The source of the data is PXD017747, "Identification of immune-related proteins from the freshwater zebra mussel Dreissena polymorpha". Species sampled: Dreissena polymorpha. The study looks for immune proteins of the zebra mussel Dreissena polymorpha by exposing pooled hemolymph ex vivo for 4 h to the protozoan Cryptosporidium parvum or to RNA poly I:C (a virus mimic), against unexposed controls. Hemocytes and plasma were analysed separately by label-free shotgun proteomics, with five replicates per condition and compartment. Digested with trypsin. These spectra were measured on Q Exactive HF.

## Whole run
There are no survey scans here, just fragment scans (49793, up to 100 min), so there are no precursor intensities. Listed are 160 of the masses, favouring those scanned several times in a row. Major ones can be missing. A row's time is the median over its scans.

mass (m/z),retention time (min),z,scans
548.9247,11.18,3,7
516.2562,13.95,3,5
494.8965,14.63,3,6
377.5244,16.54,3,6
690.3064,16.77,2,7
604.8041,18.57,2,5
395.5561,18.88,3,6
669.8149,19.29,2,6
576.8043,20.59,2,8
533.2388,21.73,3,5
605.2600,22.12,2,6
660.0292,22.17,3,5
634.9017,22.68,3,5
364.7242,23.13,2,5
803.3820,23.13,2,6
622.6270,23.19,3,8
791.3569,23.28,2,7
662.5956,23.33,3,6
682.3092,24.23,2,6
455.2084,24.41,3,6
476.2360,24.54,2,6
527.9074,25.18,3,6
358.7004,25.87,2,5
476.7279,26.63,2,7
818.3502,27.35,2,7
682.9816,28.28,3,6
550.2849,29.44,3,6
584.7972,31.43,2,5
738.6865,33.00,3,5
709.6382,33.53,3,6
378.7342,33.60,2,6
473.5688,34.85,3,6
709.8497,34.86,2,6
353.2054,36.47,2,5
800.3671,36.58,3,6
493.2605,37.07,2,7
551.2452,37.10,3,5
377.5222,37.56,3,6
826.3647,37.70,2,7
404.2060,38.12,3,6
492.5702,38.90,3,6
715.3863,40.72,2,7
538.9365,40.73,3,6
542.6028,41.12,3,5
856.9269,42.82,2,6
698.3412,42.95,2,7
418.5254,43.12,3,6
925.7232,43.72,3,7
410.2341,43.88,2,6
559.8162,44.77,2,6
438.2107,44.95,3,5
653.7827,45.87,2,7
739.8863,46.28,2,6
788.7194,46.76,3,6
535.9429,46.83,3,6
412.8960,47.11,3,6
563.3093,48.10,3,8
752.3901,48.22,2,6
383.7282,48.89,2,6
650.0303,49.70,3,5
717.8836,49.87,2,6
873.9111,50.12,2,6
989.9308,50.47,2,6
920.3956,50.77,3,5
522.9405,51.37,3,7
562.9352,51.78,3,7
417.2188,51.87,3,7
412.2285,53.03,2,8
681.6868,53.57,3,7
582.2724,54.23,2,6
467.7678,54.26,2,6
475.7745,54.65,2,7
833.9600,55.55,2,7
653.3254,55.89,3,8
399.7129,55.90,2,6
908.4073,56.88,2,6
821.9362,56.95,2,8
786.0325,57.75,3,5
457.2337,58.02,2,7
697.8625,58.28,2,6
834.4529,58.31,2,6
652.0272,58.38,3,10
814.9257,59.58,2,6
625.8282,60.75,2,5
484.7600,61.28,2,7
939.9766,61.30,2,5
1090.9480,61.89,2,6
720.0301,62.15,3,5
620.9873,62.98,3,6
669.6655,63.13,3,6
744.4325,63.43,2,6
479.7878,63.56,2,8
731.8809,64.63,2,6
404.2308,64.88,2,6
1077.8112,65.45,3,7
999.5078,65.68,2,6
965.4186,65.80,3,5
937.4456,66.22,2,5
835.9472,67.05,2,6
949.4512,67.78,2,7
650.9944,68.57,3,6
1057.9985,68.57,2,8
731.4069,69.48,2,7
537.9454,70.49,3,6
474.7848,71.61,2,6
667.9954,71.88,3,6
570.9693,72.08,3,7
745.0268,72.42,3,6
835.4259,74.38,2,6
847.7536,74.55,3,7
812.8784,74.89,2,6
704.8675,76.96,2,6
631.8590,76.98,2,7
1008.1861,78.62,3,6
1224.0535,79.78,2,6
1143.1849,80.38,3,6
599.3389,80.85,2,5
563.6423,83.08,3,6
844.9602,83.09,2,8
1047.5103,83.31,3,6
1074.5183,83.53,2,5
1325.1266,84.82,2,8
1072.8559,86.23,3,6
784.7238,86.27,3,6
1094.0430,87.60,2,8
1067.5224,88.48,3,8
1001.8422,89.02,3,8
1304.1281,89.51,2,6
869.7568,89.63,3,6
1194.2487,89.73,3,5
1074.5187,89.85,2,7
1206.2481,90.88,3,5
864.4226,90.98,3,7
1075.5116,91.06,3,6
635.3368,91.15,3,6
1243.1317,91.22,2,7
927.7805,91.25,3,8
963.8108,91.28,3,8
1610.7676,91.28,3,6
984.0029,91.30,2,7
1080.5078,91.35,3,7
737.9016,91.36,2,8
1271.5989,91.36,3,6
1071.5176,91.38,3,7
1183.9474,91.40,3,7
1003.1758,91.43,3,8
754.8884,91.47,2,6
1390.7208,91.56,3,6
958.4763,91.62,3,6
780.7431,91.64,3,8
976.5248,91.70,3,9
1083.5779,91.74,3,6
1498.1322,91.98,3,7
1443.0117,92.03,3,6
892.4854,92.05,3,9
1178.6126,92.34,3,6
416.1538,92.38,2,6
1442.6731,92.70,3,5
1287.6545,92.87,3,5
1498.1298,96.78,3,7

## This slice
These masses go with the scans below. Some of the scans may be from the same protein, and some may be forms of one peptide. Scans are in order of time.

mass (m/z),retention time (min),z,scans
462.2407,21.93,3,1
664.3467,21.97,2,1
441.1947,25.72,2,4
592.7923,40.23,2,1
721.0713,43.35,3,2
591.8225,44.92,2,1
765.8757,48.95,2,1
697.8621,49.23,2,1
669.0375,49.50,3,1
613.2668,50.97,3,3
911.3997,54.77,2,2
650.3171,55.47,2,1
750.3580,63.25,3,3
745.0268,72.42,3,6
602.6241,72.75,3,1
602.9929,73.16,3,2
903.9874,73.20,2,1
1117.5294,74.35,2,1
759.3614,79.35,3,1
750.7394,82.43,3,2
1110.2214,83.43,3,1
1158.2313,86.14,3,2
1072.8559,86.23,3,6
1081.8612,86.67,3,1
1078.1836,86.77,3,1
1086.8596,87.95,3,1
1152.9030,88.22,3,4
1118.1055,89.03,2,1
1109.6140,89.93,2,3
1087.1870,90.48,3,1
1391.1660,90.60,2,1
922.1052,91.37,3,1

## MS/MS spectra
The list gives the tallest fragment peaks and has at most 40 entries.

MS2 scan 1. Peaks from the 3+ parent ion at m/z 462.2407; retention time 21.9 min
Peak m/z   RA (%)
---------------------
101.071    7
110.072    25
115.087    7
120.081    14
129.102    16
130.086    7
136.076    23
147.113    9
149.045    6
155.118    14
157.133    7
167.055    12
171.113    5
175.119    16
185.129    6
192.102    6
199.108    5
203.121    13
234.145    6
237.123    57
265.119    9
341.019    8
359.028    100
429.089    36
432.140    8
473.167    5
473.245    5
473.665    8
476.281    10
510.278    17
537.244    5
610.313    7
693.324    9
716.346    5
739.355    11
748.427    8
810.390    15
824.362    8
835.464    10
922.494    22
Candidate: TYTPSSSK(cam)SLTR
Confidence: favoured, 75%
Alternatives: anything else [outside chance, 25%]
Ions assigned: 136.076 (immonium Y); 175.119 (y1); 237.123 (a2); 265.119 (b2); 476.281 (y4); 510.278 (y9++); 748.427 (y6); 835.464 (y7); 922.494 (y8)

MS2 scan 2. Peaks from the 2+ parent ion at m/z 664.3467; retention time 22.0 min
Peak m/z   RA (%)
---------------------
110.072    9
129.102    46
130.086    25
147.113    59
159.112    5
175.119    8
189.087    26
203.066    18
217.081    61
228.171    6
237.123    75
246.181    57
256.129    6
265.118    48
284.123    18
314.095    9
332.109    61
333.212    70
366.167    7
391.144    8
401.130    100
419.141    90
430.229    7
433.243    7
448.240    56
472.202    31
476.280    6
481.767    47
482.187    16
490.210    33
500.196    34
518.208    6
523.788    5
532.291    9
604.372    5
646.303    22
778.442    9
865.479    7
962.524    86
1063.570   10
Candidate: TYTPSSSKSLTR
Confidence: secure, 99%
Alternatives: nothing close
Ions assigned: 175.119 (y1); 237.123 (a2); 265.118 (b2); 366.167 (b3); 433.243 (y8++); 476.280 (y4); 481.767 (y9++); 532.291 (y10++); 604.372 (y5); 778.442 (y7); 865.479 (y8); 962.524 (y9); 1063.570 (y10)

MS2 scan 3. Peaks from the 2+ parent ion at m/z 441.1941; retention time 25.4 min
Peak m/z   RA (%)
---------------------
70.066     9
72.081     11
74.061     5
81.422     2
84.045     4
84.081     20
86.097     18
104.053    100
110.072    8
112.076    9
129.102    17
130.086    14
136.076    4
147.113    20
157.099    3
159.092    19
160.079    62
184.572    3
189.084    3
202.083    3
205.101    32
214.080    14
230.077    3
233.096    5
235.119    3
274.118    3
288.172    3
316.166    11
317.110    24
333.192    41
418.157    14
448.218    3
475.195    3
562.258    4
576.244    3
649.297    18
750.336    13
Candidate: MTSNDWK
Confidence: secure, 99%
Alternatives: nothing close
Ions assigned: 74.061 (immonium T); 84.081 (immonium K-NH3); 104.053 (immonium M); 129.102 (y1-H2O); 130.086 (y1-NH3); 147.113 (y1); 159.092 (immonium W); 202.083 (int. SN); 205.101 (a2); 230.077 (int. ND); 233.096 (b2); 316.166 (y2-NH3); 317.110 (int. SND); 333.192 (y2); 418.157 (int. TSND); 448.218 (y3); 562.258 (y4); 649.297 (y5); 750.336 (y6)

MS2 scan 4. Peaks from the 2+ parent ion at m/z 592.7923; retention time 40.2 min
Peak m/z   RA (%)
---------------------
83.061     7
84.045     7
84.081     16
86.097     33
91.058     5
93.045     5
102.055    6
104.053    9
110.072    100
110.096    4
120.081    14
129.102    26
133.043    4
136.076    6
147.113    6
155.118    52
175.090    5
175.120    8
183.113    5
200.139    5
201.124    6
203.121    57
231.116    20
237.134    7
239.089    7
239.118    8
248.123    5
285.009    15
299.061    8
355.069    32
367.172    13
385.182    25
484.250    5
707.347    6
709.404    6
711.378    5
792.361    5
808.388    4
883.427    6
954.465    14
Candidate: VMAGDNLVHTQ
Confidence: secure, 99%
Alternatives: nothing close
Ions assigned: 84.045 (immonium Q-NH3); 86.097 (immonium L/I); 104.053 (immonium M); 110.072 (immonium H); 203.121 (a2); 231.116 (b2); 237.134 (int. VH); 248.123 (y2); 367.172 (y3-H2O); 385.182 (y3); 484.250 (y4); 711.378 (y6); 808.388 (y7-H2O); 883.427 (y8); 954.465 (y9)

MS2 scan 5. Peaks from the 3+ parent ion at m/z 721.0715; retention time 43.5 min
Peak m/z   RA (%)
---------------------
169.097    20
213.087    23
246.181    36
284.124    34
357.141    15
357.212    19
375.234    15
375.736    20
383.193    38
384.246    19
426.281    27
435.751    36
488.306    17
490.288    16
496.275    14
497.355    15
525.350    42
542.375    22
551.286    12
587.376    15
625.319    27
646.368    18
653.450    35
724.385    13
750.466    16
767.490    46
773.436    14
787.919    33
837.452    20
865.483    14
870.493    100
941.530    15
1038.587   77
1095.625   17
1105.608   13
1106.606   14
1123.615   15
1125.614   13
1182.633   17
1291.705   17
Candidate: GRVIVKNPDGSPAPGEVIEVK
Confidence: secure, 99%
Alternatives: nothing close
Ions assigned: 169.097 (int. PA); 213.087 (int. PD); 246.181 (y2); 284.124 (int. PGE); 357.141 (int. PDGS); 357.212 (y3-H2O); 375.736 (b7-NH3++); 383.193 (int. PGEV); 384.246 (b7++); 426.281 (b4); 435.751 (y8++); 488.306 (y4); 490.288 (b9++); 496.275 (int. PGEVI); 497.355 (a5); 525.350 (b5); 551.286 (int. PAPGEV); 587.376 (y5); 625.319 (int. PGEVIE); 653.450 (b6); 750.466 (b7-NH3); 767.490 (b7); 773.436 (y7); 787.919 (b16++); 837.452 (b17++); 870.493 (y8); 941.530 (y9); 1038.587 (y10); 1095.625 (a11); 1105.608 (b11-H2O); 1106.606 (b11-NH3); 1123.615 (b11); 1125.614 (y11); 1182.633 (y12); 1291.705 (b13)

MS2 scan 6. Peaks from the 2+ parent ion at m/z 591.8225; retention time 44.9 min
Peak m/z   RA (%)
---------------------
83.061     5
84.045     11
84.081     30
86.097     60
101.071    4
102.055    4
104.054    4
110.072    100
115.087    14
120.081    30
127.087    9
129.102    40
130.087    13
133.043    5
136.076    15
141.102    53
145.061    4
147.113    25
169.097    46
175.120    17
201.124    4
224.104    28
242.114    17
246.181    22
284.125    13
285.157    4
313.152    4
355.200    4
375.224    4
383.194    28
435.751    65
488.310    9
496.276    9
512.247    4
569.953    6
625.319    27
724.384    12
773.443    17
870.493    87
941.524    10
Relative to scan 5, the neutral mass is about 978.56 Da lighter. The peaks in common include scan 5's y2, y4, y7, y8, y8++ and y9. Shifted by that mass: scan 5's b13 to 313.152 (b4 here).
Candidate: GSPAPGEVIEVK
Confidence: secure, 99%
Alternatives: nothing close
Ions assigned: 84.045 (immonium E-H2O); 84.081 (immonium K-NH3); 86.097 (immonium L/I); 102.055 (immonium E); 129.102 (y1-H2O); 130.087 (y1-NH3); 141.102 (int. PA-CO); 145.061 (b2); 147.113 (y1); 169.097 (int. PA); 224.104 (b3-H2O); 242.114 (b3); 246.181 (y2); 284.125 (int. PGE); 285.157 (a4); 313.152 (b4); 375.224 (y3); 383.194 (int. PGEV); 435.751 (y8++); 488.310 (y4); 496.276 (int. PGEVI); 625.319 (int. PGEVIE); 773.443 (y7); 870.493 (y8); 941.524 (y9)

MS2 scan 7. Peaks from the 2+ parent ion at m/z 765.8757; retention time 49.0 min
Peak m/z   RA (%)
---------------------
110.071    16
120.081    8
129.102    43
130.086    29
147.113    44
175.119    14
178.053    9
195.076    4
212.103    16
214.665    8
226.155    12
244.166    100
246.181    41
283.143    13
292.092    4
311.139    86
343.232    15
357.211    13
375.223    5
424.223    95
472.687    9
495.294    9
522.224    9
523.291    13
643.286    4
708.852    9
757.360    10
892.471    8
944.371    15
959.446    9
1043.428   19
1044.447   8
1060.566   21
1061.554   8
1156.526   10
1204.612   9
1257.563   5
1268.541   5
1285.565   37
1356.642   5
Relative to scan 6, this peptide measures about 348.11 Da heavier. Recurring here: that scan's y1, y2 and y3.
Candidate: NPDGSPAPGEVIEVK and a sodium ion in place of a proton (+21.982 Da), position not fixed by the fragments
Confidence: probable, 90%
Alternatives: nothing close
Ions assigned: 129.102 (y1-H2O); 130.086 (y1-NH3); 147.113 (y1); 195.076 (b2-NH3); 212.103 (b2); 246.181 (y2); 357.211 (y3-H2O); 375.223 (y3); 708.852 (y14++); 757.360 (precursor-NH3++); 892.471 (y8); 944.371 (b10); 1060.566 (y10); 1156.526 (b12); 1204.612 (y12); 1257.563 (a13); 1268.541 (b13-NH3); 1285.565 (b13)

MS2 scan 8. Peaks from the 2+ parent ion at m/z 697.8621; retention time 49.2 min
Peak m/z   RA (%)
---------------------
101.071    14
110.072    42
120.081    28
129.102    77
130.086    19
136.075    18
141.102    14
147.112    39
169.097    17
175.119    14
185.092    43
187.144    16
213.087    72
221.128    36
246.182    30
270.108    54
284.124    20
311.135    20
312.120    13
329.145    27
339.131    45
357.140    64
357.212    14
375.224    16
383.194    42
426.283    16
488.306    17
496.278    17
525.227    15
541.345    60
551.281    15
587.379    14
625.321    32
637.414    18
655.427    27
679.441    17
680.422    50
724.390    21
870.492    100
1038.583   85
Against scan 6, the neutral mass is about 212.08 Da heavier. The peaks in common include scan 6's y1, y2, y3, y4 and y8. Moved by the same mass: that scan's b2 to 357.140 (b4 here), b4 to 525.227 (b6 here).
Candidate: PDGSPAPGEVIEVK
Confidence: secure, 99%
Alternatives: nothing close
Ions assigned: 129.102 (y1-H2O); 130.086 (y1-NH3); 141.102 (int. PA-CO); 147.112 (y1); 169.097 (int. PA); 185.092 (a2); 213.087 (b2); 246.182 (y2); 270.108 (b3); 284.124 (int. PGE); 329.145 (a4); 339.131 (b4-H2O); 357.140 (b4); 357.212 (y3-H2O); 375.224 (y3); 383.194 (int. PGEV); 488.306 (y4); 496.278 (int. PGEVI); 525.227 (b6); 551.281 (int. PAPGEV); 587.379 (y5); 625.321 (int. PGEVIE); 870.492 (y8); 1038.583 (y10)

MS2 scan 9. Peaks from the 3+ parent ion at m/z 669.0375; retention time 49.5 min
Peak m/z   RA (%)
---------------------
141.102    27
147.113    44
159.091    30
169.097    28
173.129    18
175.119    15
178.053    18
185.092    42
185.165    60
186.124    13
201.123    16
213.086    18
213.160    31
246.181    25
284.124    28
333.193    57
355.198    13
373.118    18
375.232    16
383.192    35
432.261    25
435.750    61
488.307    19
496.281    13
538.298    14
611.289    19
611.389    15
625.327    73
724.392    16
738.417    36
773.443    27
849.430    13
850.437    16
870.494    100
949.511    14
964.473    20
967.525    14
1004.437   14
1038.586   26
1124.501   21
Candidate: VIVK(cam)NPDGSPAPGEVIEVK
Confidence: outside chance, 35%
Alternatives: anything else [favoured, 65%]
Ions assigned: 147.113 (y1); 185.165 (a2); 213.160 (b2); 246.181 (y2); 284.124 (int. PGE); 383.192 (int. PGEV); 435.750 (y8++); 488.307 (y4); 611.389 (b5); 773.443 (y7); 870.494 (y8); 949.511 (b9-H2O); 967.525 (b9); 1038.586 (y10)

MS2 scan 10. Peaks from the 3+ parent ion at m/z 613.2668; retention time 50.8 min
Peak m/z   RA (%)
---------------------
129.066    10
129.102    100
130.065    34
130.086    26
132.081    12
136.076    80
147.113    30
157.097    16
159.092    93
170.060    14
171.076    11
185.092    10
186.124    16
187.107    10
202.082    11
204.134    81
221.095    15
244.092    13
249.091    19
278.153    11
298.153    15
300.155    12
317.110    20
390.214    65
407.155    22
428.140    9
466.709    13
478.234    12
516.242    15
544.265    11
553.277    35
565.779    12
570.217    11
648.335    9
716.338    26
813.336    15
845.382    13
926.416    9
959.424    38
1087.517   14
Candidate: M(ox)TSNDWKNEYYWGK
Confidence: secure, 99%
Alternatives: nothing close
Ions assigned: 129.102 (y1-H2O); 130.086 (y1-NH3); 136.076 (immonium Y); 147.113 (y1); 159.092 (immonium W); 185.092 (b2-CH4SO); 186.124 (y2-H2O); 187.107 (y2-NH3); 202.082 (int. SN); 204.134 (y2); 221.095 (a2); 244.092 (int. NE); 249.091 (b2); 317.110 (int. SND); 390.214 (y3); 407.155 (int. NEY); 544.265 (y8++); 553.277 (y4); 570.217 (int. NEYY); 716.338 (y5); 845.382 (y6); 959.424 (y7); 1087.517 (y8)

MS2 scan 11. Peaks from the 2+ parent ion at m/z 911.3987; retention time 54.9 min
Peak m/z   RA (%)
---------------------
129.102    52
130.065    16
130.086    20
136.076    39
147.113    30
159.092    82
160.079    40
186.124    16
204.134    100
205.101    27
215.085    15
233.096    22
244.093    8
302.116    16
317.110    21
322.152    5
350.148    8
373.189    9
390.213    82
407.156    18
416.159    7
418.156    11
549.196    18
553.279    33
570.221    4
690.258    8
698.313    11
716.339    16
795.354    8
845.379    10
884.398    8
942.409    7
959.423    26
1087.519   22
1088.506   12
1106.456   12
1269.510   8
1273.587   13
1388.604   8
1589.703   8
Against scan 10, this peptide measures about 16.00 Da lighter. Recurring here: that scan's y1, y2, y3, y4, y5, y6, y7 and y8. Shifted by that mass: that scan's b2 to 233.096.
Candidate: MTSNDWKNEYYWGK
Confidence: secure, 99%
Alternatives: nothing close
Ions assigned: 129.102 (y1-H2O); 130.086 (y1-NH3); 136.076 (immonium Y); 147.113 (y1); 159.092 (immonium W); 186.124 (y2-H2O); 204.134 (y2); 205.101 (a2); 215.085 (b2-H2O); 233.096 (b2); 244.093 (int. NE); 302.116 (b3-H2O); 317.110 (int. SND); 322.152 (int. YW-CO); 350.148 (int. YW); 373.189 (y3-NH3); 390.213 (y3); 407.156 (int. NEY); 416.159 (b4-H2O); 418.156 (int. TSND); 549.196 (b5); 553.279 (y4); 570.221 (int. NEYY); 716.339 (y5); 795.354 (y12++); 845.379 (y6); 942.409 (y7-NH3); 959.423 (y7); 1087.519 (y8); 1106.456 (b9); 1269.510 (b10); 1273.587 (y9); 1589.703 (y12)

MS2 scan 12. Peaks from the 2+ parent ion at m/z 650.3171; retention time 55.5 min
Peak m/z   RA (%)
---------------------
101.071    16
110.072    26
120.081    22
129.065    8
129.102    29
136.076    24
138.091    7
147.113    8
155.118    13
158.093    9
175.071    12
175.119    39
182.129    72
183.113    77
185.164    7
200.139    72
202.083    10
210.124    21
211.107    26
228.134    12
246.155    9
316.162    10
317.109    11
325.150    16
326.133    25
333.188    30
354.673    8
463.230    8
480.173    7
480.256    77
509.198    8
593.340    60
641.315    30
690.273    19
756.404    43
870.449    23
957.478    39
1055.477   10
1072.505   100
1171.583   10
Candidate: QVDSNYIFSAR
Confidence: secure, 99%
Alternatives: nothing close
Ions assigned: 101.071 (a1); 120.081 (immonium F); 136.076 (immonium Y); 158.093 (y1-NH3); 175.119 (y1); 200.139 (a2); 202.083 (int. SN); 210.124 (b2-H2O); 211.107 (b2-NH3); 228.134 (b2); 246.155 (y2); 316.162 (y3-NH3); 317.109 (int. DSN); 325.150 (b3-H2O); 326.133 (b3-NH3); 333.188 (y3); 463.230 (y4-NH3); 480.173 (int. DSNY); 480.256 (y4); 593.340 (y5); 641.315 (precursor-H2O++); 690.273 (b6-NH3); 756.404 (y6); 870.449 (y7); 957.478 (y8); 1055.477 (y9-NH3); 1072.505 (y9); 1171.583 (y10)

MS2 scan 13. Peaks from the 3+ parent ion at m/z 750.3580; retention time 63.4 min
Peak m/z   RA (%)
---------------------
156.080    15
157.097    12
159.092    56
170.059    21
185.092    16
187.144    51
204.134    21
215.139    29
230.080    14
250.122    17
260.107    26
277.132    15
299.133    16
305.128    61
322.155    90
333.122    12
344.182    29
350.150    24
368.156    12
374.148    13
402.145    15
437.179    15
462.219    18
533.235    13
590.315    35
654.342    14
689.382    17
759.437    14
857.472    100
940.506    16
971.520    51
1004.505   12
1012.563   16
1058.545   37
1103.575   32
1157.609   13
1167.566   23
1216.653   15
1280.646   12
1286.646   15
Candidate: WYSPSNSFIYM(ox)PAVKEEGK
Confidence: secure, 99%
Alternatives: nothing close
Ions assigned: 157.097 (int. SP-CO); 159.092 (immonium W); 185.092 (int. SP); 204.134 (y2); 299.133 (int. PSN); 322.155 (a2); 350.150 (b2); 437.179 (b3); 462.219 (y4); 533.235 (int. PSNSF); 590.315 (y5); 654.342 (int. PAVKEE); 689.382 (y6); 857.472 (y8); 940.506 (y9-CH4SO); 1004.505 (y9); 1103.575 (y10-CH4SO); 1167.566 (y10); 1216.653 (y11-CH4SO); 1280.646 (y11)

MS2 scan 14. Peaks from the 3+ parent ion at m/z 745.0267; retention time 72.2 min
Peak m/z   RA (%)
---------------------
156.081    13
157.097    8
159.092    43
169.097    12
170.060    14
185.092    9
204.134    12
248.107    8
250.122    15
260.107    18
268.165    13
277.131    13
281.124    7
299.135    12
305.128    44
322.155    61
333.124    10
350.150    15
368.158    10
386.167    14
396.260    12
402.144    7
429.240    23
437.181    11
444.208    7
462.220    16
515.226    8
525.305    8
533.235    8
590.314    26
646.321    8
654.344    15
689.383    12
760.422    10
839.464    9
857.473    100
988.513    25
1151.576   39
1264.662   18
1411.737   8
Relative to scan 13, the neutral mass is about 15.99 Da lighter. The peaks in common include scan 13's b2, b3, y2, y4, y5, y6 and y8. Shifted by that mass: scan 13's y9 to 988.513, y10 to 1151.576, y11 to 1264.662.
Candidate: WYSPSNSFIYMPAVKEEGK
Confidence: secure, 99%
Alternatives: nothing close
Ions assigned: 157.097 (int. SP-CO); 159.092 (immonium W); 169.097 (int. PA); 185.092 (int. SP); 204.134 (y2); 268.165 (int. PAV); 281.124 (int. PSN-H2O); 299.135 (int. PSN); 322.155 (a2); 350.150 (b2); 386.167 (int. SPSN); 396.260 (int. PAVK); 429.240 (y8++); 437.181 (b3); 444.208 (y4-H2O); 462.220 (y4); 525.305 (int. PAVKE); 533.235 (int. PSNSF); 590.314 (y5); 646.321 (int. PSNSFI); 654.344 (int. PAVKEE); 689.383 (y6); 760.422 (y7); 839.464 (y8-H2O); 857.473 (y8); 988.513 (y9); 1151.576 (y10); 1264.662 (y11); 1411.737 (y12)

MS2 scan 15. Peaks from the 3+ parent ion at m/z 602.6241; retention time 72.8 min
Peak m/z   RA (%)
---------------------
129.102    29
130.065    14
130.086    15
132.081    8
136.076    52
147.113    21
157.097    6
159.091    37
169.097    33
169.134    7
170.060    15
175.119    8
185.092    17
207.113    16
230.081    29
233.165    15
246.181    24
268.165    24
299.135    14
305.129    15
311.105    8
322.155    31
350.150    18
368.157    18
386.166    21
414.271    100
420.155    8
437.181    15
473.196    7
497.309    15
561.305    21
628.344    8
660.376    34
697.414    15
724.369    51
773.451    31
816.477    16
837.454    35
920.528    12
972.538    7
Relative to scan 13, the neutral mass is about 443.20 Da lighter. The peaks in common include scan 13's b2 and b3. Shifted by that mass: that scan's y5 to 147.113 (y1 here), y6 to 246.181 (y2 here), y8 to 414.271 (y4 here), y9 to 561.305 (y5 here), y10 to 724.369 (y6 here).
Candidate: WYSPSNSFIYM(ox)PAVK
Confidence: secure, 99%
Alternatives: nothing close
Ions assigned: 129.102 (y1-H2O); 130.086 (y1-NH3); 136.076 (immonium Y); 147.113 (y1); 157.097 (int. SP-CO); 159.091 (immonium W); 169.097 (int. PA); 185.092 (int. SP); 246.181 (y2); 268.165 (int. PAV); 299.135 (int. PSN); 311.105 (int. YM(ox)); 322.155 (a2); 350.150 (b2); 386.166 (int. SPSN); 414.271 (y4); 437.181 (b3); 497.309 (y5-CH4SO); 561.305 (y5); 724.369 (y6); 773.451 (y7-CH4SO); 837.454 (y7); 920.528 (y8-CH4SO)

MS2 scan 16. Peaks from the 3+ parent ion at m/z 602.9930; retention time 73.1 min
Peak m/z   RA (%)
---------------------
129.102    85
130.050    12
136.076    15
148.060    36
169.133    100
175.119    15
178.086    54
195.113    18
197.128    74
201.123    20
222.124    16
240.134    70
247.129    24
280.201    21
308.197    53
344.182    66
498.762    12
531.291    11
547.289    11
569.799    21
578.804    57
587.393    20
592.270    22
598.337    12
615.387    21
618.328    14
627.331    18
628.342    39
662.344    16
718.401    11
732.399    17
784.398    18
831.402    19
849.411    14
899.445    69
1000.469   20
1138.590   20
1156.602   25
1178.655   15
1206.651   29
Candidate: EKPDELHPPLPPLPVE
Confidence: probable, 90%
Alternatives: nothing close
Ions assigned: 130.050 (y1-H2O); 148.060 (y1); 240.134 (b2-H2O); 247.129 (y2); 308.197 (int. PPL); 344.182 (y3); 569.799 (b10-H2O++); 578.804 (b10++); 592.270 (int. PDELH); 615.387 (int. PPLPPL); 618.328 (b11-H2O++); 627.331 (b11++); 732.399 (b13++); 831.402 (b7-H2O); 849.411 (b7); 1138.590 (b10-H2O); 1156.602 (b10)

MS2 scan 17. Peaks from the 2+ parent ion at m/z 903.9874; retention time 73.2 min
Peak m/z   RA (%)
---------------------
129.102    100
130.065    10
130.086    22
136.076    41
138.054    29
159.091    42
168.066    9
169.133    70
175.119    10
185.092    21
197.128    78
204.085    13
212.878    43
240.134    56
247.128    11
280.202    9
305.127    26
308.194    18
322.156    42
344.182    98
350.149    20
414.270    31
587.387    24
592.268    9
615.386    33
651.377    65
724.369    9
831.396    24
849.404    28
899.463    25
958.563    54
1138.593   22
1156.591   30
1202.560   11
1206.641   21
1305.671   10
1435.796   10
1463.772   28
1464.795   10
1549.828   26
Same neutral mass as scan 16, in a different charge state and at about the same time. Shared peaks include that scan's b7, b10, y2 and y3.
Candidate: EKPDELHPPLPPLPVE
Confidence: probable, 90%
Alternatives: nothing close
Ions assigned: 240.134 (b2-H2O); 247.128 (y2); 308.194 (int. PPL); 344.182 (y3); 615.386 (int. PPLPPL); 651.377 (y6); 831.396 (b7-H2O); 849.404 (b7); 958.563 (y9); 1138.593 (b10-H2O); 1156.591 (b10); 1435.796 (a13); 1463.772 (b13); 1549.828 (y14)

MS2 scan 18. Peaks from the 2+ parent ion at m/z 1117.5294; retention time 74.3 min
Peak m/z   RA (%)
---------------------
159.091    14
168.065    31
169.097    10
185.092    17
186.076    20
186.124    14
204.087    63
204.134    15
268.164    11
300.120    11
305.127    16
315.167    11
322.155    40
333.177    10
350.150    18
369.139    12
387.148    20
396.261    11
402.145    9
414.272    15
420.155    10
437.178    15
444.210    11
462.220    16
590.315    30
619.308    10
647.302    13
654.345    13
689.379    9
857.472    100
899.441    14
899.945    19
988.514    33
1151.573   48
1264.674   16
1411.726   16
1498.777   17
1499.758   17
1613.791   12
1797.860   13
Relative to scan 14, this peptide measures about 0.99 Da heavier. Shared peaks include that scan's y4, y5, y6, y8, y9, y10, y11 and y12.
Candidate: WYSPSN(deam)SFIYMPAVKEEGK
Confidence: probable, 95%
Alternatives: nothing close
Ions assigned: 159.091 (immonium W); 169.097 (int. PA); 185.092 (int. SP); 186.124 (y2-H2O); 204.134 (y2); 268.164 (int. PAV); 300.120 (int. PSN(deam)); 315.167 (y3-H2O); 322.155 (a2); 333.177 (y3); 350.150 (b2); 387.148 (int. SPSN(deam)); 396.261 (int. PAVK); 437.178 (b3); 444.210 (y4-H2O); 462.220 (y4); 590.315 (y5); 647.302 (int. PSN(deam)SFI); 654.345 (int. PAVKEE); 689.379 (y6); 857.472 (y8); 899.441 (y16++); 899.945 (y16++ 13C); 988.514 (y9); 1151.573 (y10); 1264.674 (y11); 1411.726 (y12); 1498.777 (y13); 1613.791 (y14); 1797.860 (y16)

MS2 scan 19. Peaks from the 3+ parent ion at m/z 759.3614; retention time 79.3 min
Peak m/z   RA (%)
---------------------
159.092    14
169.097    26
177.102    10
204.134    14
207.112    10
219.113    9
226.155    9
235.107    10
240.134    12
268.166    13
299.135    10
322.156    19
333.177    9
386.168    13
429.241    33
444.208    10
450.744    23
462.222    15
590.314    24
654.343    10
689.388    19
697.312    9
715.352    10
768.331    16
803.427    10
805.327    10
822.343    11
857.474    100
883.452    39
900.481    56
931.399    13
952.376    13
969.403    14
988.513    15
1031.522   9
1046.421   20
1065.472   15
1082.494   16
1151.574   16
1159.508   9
Candidate: unassigned

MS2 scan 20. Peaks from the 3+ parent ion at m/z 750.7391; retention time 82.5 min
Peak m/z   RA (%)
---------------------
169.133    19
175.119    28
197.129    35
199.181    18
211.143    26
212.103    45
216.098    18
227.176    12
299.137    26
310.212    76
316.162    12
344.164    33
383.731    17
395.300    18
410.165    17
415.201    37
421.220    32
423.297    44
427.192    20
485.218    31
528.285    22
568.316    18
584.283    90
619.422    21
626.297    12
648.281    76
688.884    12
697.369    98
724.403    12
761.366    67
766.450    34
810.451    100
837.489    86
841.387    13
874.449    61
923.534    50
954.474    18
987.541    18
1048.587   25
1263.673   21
Candidate: IPVLPVM(ox)APNSQLLLYYM(ox)R
Confidence: probable, 95%
Alternatives: nothing close
Ions assigned: 169.133 (int. PV-CO); 175.119 (y1); 197.129 (int. PV); 199.181 (int. LL-CO); 211.143 (b2); 212.103 (int. PN); 216.098 (int. SQ); 227.176 (int. LL); 299.137 (int. PNS); 310.212 (b3); 344.164 (int. PVM(ox)); 395.300 (a4); 415.201 (int. PVM(ox)A); 421.220 (y3-CH4SO); 423.297 (b4); 427.192 (int. PNSQ); 485.218 (y3); 584.283 (y4-CH4SO); 619.422 (b6); 626.297 (int. PVM(ox)APN); 648.281 (y4); 697.369 (y5-CH4SO); 761.366 (y5); 766.450 (b7); 810.451 (y6-CH4SO); 837.489 (b8); 874.449 (y6); 923.534 (y7-CH4SO); 987.541 (y7); 1048.587 (b10); 1263.673 (b12)

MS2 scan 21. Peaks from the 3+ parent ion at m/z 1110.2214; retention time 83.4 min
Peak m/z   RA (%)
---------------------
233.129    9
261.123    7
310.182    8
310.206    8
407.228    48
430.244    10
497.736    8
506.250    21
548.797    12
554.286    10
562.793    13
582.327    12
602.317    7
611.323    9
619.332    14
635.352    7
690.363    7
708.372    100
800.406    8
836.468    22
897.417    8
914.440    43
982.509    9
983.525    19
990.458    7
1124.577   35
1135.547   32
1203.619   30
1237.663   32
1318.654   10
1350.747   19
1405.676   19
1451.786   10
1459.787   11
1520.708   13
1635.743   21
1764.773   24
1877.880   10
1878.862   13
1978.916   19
Candidate: KEGPGLSMNPLLLTLEDDSDGYFKPGFPYK
Confidence: secure, 99%
Alternatives: nothing close
Ions assigned: 233.129 (int. PY-CO); 261.123 (int. PY); 310.182 (y2); 407.228 (y3); 430.244 (int. FKPG); 497.736 (b10-NH3++); 506.250 (b10++); 554.286 (y4); 562.793 (b11++); 582.327 (b6); 602.317 (y10++); 611.323 (y5); 619.332 (b12++); 708.372 (y6); 800.406 (b8); 836.468 (y7); 897.417 (b9-NH3); 914.440 (b9); 983.525 (y8); 1124.577 (b11); 1203.619 (y10); 1237.663 (b12); 1318.654 (y11); 1350.747 (b13); 1405.676 (y12); 1451.786 (b14); 1520.708 (y13); 1635.743 (y14); 1764.773 (y15); 1877.880 (y16); 1978.916 (y17)

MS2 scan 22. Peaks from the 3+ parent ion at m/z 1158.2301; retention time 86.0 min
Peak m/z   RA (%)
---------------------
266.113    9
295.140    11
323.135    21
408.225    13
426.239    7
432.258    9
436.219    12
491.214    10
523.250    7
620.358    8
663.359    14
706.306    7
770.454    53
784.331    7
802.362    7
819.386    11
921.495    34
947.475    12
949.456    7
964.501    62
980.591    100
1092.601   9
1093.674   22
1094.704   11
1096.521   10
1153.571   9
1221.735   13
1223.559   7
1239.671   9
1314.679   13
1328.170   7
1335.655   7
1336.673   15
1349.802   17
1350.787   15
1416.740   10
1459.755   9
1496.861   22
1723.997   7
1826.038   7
Candidate: EGPGLSM(ox)NPLLLTLEDDSDGYFKPGFPYK(carb)GR
Confidence: uncertain, 40%
Alternatives: anything else [uncertain, 60%]
Ions assigned: 266.113 (b3-H2O); 323.135 (b4-H2O); 436.219 (b5-H2O); 523.250 (b6-H2O); 663.359 (y5); 784.331 (b8-H2O); 947.475 (y8-NH3); 964.501 (y8); 1092.601 (y9); 1239.671 (y10); 1459.755 (y12)

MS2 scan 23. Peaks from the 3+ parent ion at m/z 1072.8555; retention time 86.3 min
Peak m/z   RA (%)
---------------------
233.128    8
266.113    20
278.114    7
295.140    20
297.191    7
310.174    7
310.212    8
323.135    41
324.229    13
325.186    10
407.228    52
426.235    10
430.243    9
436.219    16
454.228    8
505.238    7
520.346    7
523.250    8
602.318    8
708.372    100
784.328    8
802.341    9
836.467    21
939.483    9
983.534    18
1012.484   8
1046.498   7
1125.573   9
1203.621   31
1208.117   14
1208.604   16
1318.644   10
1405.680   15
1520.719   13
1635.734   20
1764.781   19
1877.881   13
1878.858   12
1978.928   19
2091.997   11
Against scan 21, this peptide measures about 112.10 Da lighter. The peaks in common include that scan's y10++, y11, y12, y13, y14, y15, y16 and y17. Moved by the same mass: that scan's b9 to 802.341 (b8 here), b11 to 1012.484 (b10 here), b12 to 1125.573 (b11 here).
Candidate: EGPGLSM(ox)NPLLLTLEDDSDGYFKPGFPYK
Confidence: secure, 99%
Alternatives: nothing close
Ions assigned: 266.113 (b3-H2O); 310.174 (y2); 323.135 (b4-H2O); 324.229 (int. PLL); 325.186 (int. NPL); 407.228 (y3); 426.235 (a5); 430.243 (int. FKPG); 436.219 (b5-H2O); 454.228 (b5); 523.250 (b6-H2O); 602.318 (y10++); 708.372 (y6); 784.328 (b8-H2O); 802.341 (b8); 836.467 (y7); 983.534 (y8); 1012.484 (b10); 1046.498 (y18++); 1125.573 (b11); 1203.621 (y10); 1208.117 (y21++); 1318.644 (y11); 1405.680 (y12); 1520.719 (y13); 1635.734 (y14); 1764.781 (y15); 1877.881 (y16); 1978.928 (y17); 2091.997 (y18)

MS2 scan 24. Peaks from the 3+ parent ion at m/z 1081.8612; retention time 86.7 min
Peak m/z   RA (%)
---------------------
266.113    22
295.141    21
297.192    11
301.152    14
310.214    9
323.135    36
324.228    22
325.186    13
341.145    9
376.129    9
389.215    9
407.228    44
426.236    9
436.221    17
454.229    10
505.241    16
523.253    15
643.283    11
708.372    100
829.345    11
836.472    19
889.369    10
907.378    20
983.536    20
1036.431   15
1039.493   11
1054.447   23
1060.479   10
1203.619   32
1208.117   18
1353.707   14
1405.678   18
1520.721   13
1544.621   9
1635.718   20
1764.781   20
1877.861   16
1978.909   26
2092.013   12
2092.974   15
Candidate: not identified

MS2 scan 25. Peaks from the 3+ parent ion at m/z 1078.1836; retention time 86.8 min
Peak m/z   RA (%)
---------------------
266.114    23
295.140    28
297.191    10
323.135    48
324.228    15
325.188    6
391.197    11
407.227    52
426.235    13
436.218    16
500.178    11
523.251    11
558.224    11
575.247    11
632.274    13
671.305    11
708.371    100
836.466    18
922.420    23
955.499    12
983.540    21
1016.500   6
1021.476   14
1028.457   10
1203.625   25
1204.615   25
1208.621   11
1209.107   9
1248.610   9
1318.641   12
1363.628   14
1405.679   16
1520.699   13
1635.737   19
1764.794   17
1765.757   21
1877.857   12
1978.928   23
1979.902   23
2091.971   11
Candidate: EGPGLSM(ox)NP(ox)LLLTLEDDSDGYFKPGFPYK
Confidence: uncertain, 40%
Alternatives: anything else [uncertain, 60%]
Ions assigned: 266.114 (b3-H2O); 323.135 (b4-H2O); 325.188 (int. GPGL); 407.227 (y3); 436.218 (b5-H2O); 523.251 (b6-H2O); 708.371 (y6); 836.466 (y7); 983.540 (y8); 1028.457 (b10); 1203.625 (y10); 1318.641 (y11); 1405.679 (y12); 1520.699 (y13); 1635.737 (y14); 1764.794 (y15); 1877.857 (y16); 1978.928 (y17); 2091.971 (y18)

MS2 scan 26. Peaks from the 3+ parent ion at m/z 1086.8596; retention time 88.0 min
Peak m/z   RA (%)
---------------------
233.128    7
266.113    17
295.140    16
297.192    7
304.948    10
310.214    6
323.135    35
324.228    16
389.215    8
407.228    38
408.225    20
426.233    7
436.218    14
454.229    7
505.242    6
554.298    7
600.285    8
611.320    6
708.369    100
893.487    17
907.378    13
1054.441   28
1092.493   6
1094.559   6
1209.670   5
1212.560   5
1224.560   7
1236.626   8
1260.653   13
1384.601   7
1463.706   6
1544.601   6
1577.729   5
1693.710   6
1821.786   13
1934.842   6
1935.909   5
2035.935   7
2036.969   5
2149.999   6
Candidate: EGPGLSMNPLLLTLEDDSDGYFK(cm)PGFPYK
Confidence: outside chance, 35%
Alternatives: anything else [favoured, 65%]
Ions assigned: 266.113 (b3-H2O); 323.135 (b4-H2O); 324.228 (int. PLL); 407.228 (y3); 426.233 (a5); 436.218 (b5-H2O); 454.229 (b5); 554.298 (y4); 600.285 (int. PGLSMN); 611.320 (y5); 708.369 (y6); 1463.706 (y12); 1693.710 (y14); 2036.969 (b20-H2O); 2149.999 (y18)

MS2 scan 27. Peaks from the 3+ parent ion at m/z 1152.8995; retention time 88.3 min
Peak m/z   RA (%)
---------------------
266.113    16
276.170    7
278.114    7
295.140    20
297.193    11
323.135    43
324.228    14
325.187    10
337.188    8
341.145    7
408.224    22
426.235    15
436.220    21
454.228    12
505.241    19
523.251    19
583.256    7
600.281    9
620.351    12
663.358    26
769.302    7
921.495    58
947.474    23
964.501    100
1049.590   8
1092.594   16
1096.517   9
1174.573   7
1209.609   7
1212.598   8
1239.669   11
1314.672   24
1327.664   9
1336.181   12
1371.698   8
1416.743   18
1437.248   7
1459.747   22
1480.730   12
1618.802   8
Candidate: no confident match

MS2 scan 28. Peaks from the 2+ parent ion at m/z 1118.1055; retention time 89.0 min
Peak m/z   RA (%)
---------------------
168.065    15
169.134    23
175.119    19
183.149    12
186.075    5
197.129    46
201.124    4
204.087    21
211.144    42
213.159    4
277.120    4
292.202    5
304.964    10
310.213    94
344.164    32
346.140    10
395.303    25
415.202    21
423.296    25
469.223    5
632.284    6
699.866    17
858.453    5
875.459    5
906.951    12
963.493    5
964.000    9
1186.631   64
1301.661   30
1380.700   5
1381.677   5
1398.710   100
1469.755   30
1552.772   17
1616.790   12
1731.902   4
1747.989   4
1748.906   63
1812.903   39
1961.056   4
Relative to scan 20, this peptide measures about 15.00 Da lighter. The peaks in common include that scan's b2, b3, b4 and y1.
Candidate: IPVLPVM(ox)APN(deam)SQLLLYYMR
Confidence: secure, 98%
Alternatives: nothing close
Ions assigned: 169.134 (int. PV-CO); 175.119 (y1); 183.149 (a2); 197.129 (int. PV); 211.144 (b2); 213.159 (int. VL); 292.202 (b3-H2O); 310.213 (b3); 344.164 (int. PVM(ox)); 395.303 (a4); 415.202 (int. PVM(ox)A); 423.296 (b4); 469.223 (y3); 632.284 (y4); 699.866 (y11++); 858.453 (y6); 906.951 (y15++); 963.493 (y16++); 964.000 (y16++ 13C); 1186.631 (y9); 1301.661 (y10); 1380.700 (y11-H2O); 1381.677 (y11-NH3); 1398.710 (y11); 1469.755 (y12); 1616.790 (y13); 1748.906 (y15-CH4SO); 1812.903 (y15); 1961.056 (y17-CH4SO)

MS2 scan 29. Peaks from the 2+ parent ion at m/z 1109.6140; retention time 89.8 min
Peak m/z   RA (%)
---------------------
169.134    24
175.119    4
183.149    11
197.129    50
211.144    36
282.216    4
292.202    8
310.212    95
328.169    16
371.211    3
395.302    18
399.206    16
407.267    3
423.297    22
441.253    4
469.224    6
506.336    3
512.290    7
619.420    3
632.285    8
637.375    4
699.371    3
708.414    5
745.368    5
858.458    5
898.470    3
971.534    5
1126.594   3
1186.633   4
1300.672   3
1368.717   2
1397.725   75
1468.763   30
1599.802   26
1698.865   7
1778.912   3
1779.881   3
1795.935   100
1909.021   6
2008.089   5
Compared with scan 20, the neutral mass is about 31.98 Da lighter. Shared peaks include scan 20's b2, b3, b4, b6 and y1.
Candidate: IPVLPVMAPNSQLLLYYMR
Confidence: secure, 99%
Alternatives: nothing close
Ions assigned: 169.134 (int. PV-CO); 175.119 (y1); 183.149 (a2); 197.129 (int. PV); 211.144 (b2); 282.216 (a3); 292.202 (b3-H2O); 310.212 (b3); 328.169 (int. PVM); 395.302 (a4); 399.206 (int. PVMA); 407.267 (int. PVLP); 423.297 (b4); 441.253 (int. LPVM); 469.224 (y3); 506.336 (int. PVLPV); 619.420 (b6); 632.285 (y4); 637.375 (int. PVLPVM); 699.371 (y11++); 745.368 (y5); 858.458 (y6); 898.470 (y15++); 971.534 (y7); 1186.633 (y9); 1300.672 (y10); 1397.725 (y11); 1468.763 (y12); 1599.802 (y13); 1698.865 (y14); 1778.912 (y15-NH3); 1795.935 (y15); 1909.021 (y16); 2008.089 (y17)

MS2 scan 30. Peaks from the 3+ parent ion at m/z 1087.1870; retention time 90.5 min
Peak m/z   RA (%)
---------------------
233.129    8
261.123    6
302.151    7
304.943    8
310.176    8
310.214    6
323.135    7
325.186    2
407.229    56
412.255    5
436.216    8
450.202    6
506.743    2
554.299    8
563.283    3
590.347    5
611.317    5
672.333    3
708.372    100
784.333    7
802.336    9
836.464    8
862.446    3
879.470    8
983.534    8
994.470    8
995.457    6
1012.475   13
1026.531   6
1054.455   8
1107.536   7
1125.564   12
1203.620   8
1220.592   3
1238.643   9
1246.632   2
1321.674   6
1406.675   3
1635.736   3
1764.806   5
Candidate: no confident match

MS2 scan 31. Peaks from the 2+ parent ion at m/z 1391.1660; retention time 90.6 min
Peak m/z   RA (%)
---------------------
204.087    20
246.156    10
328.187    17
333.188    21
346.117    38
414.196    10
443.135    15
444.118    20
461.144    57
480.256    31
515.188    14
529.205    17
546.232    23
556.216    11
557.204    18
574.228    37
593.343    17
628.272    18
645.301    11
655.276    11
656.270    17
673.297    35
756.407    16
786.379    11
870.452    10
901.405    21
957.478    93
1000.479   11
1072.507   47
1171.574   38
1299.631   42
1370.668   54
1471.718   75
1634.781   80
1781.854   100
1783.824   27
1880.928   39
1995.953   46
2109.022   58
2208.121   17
Compared with scan 12, the neutral mass is about 1481.70 Da heavier. Recurring here: that scan's y3, y4, y5, y6, y7, y8, y9 and y10.
Candidate: C(cam)GQDLVLDVFYTAQVDSNYIFSAR
Confidence: secure, 99%
Alternatives: nothing close
Ions assigned: 246.156 (y2); 328.187 (int. DLV); 333.188 (y3); 346.117 (b3); 414.196 (int. GQDL); 443.135 (b4-H2O); 444.118 (b4-NH3); 461.144 (b4); 480.256 (y4); 546.232 (a5); 556.216 (b5-H2O); 557.204 (b5-NH3); 574.228 (b5); 593.343 (y5); 645.301 (a6); 656.270 (b6-NH3); 673.297 (b6); 756.407 (y6); 786.379 (b7); 870.452 (y7); 901.405 (b8); 957.478 (y8); 1000.479 (b9); 1072.507 (y9); 1171.574 (y10); 1299.631 (y11); 1370.668 (y12); 1471.718 (y13); 1634.781 (y14); 1781.854 (y15); 1880.928 (y16); 1995.953 (y17); 2109.022 (y18)

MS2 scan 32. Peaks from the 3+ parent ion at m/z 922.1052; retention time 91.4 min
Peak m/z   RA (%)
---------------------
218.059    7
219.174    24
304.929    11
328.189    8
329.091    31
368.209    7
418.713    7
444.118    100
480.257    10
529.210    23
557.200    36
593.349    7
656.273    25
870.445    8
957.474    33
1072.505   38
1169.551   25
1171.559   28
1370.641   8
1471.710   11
Compared with scan 31, this peptide measures about 17.02 Da lighter. Recurring here: scan 31's y4, y5, y7, y8, y9, y10 and y13. Shifted by that mass: scan 31's b3 to 329.091, b4 to 444.118, b5 to 557.200, b6 to 656.273.
Candidate: C(cam)GQ(-nh3)DLVLDVFYTAQVDSNYIFSAR
Confidence: favoured, 75%
Alternatives: anything else [outside chance, 25%]
Ions assigned: 218.059 (b2); 328.189 (int. DLV); 329.091 (b3); 444.118 (b4); 480.257 (y4); 529.210 (a5); 557.200 (b5); 593.349 (y5); 656.273 (b6); 870.445 (y7); 957.474 (y8); 1072.505 (y9); 1171.559 (y10); 1471.710 (y13)

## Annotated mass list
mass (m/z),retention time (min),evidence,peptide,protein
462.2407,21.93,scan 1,TYTPSSSK(cam)SLTR (uncertain),"Alpha-2-macroglobulin (A0A9D4K7I7), if the peptide is right"
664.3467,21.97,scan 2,TYTPSSSKSLTR,Alpha-2-macroglobulin (A0A9D4K7I7)
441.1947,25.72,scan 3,MTSNDWK,Alpha-2-macroglobulin (A0A9D4K7I7)
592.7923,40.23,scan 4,VMAGDNLVHTQ,Alpha-2-macroglobulin (A0A9D4K7I7)
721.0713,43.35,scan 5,GRVIVKNPDGSPAPGEVIEVK,Alpha-2-macroglobulin (A0A9D4K7I7)
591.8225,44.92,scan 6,GSPAPGEVIEVK,Alpha-2-macroglobulin (A0A9D4K7I7)
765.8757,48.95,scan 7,NPDGSPAPGEVIEVK with a sodium ion in place of a proton (+21.982 Da); the site is not settled,Alpha-2-macroglobulin (A0A9D4K7I7)
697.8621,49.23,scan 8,PDGSPAPGEVIEVK,Alpha-2-macroglobulin (A0A9D4K7I7)
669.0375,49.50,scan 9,VIVK(cam)NPDGSPAPGEVIEVK (only a guess),"Alpha-2-macroglobulin (A0A9D4K7I7), if the peptide is right"
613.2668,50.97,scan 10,M(ox)TSNDWKNEYYWGK,Alpha-2-macroglobulin (A0A9D4K7I7)
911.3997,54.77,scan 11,MTSNDWKNEYYWGK,Alpha-2-macroglobulin (A0A9D4K7I7)
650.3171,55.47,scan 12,QVDSNYIFSAR,Alpha-2-macroglobulin (A0A9D4K7I7)
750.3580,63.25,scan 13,WYSPSNSFIYM(ox)PAVKEEGK,Alpha-2-macroglobulin (A0A9D4K7I7)
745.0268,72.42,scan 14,WYSPSNSFIYMPAVKEEGK,Alpha-2-macroglobulin (A0A9D4K7I7)
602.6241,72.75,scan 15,WYSPSNSFIYM(ox)PAVK,Alpha-2-macroglobulin (A0A9D4K7I7)
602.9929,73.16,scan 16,EKPDELHPPLPPLPVE,Alpha-2-macroglobulin (A0A9D4K7I7)
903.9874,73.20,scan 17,EKPDELHPPLPPLPVE,Alpha-2-macroglobulin (A0A9D4K7I7)
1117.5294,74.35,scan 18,WYSPSN(deam)SFIYMPAVKEEGK,Alpha-2-macroglobulin (A0A9D4K7I7)
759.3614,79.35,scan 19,unlabelled,-
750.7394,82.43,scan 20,IPVLPVM(ox)APNSQLLLYYM(ox)R,Alpha-2-macroglobulin (A0A9D4K7I7)
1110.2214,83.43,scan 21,KEGPGLSMNPLLLTLEDDSDGYFKPGFPYK,Alpha-2-macroglobulin (A0A9D4K7I7)
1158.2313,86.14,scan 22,EGPGLSM(ox)NPLLLTLEDDSDGYFKPGFPYK(carb)GR (only a guess),"Alpha-2-macroglobulin (A0A9D4K7I7), if the peptide is right"
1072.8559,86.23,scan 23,EGPGLSM(ox)NPLLLTLEDDSDGYFKPGFPYK,Alpha-2-macroglobulin (A0A9D4K7I7)
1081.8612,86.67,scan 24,unlabelled,-
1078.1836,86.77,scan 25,EGPGLSM(ox)NP(ox)LLLTLEDDSDGYFKPGFPYK (only a guess),"Alpha-2-macroglobulin (A0A9D4K7I7), if the peptide is right"
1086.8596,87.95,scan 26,EGPGLSMNPLLLTLEDDSDGYFK(cm)PGFPYK (only a guess),"Alpha-2-macroglobulin (A0A9D4K7I7), if the peptide is right"
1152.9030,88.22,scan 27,unlabelled,-
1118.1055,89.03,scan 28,IPVLPVM(ox)APN(deam)SQLLLYYMR,Alpha-2-macroglobulin (A0A9D4K7I7)
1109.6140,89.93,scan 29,IPVLPVMAPNSQLLLYYMR,Alpha-2-macroglobulin (A0A9D4K7I7)
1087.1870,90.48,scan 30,unlabelled,-
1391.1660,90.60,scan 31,C(cam)GQDLVLDVFYTAQVDSNYIFSAR,Alpha-2-macroglobulin (A0A9D4K7I7)
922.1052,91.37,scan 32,C(cam)GQ(-nh3)DLVLDVFYTAQVDSNYIFSAR (uncertain),"Alpha-2-macroglobulin (A0A9D4K7I7), if the peptide is right"

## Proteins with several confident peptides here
- Scans 2, 3, 4, 5, 6, 7, 8, 10, 11, 12, 13, 14, 15, 16, 17, 18, 20, 21, 23, 28, 29 and 31: 16 peptides of Alpha-2-macroglobulin (DPMN_107739, A0A9D4K7I7). These scans cover residues 362-426, 474-539, 569-584 and 662-680 of its 1786 residues. Scans 1, 9, 22, 25, 26 and 32 may belong here too.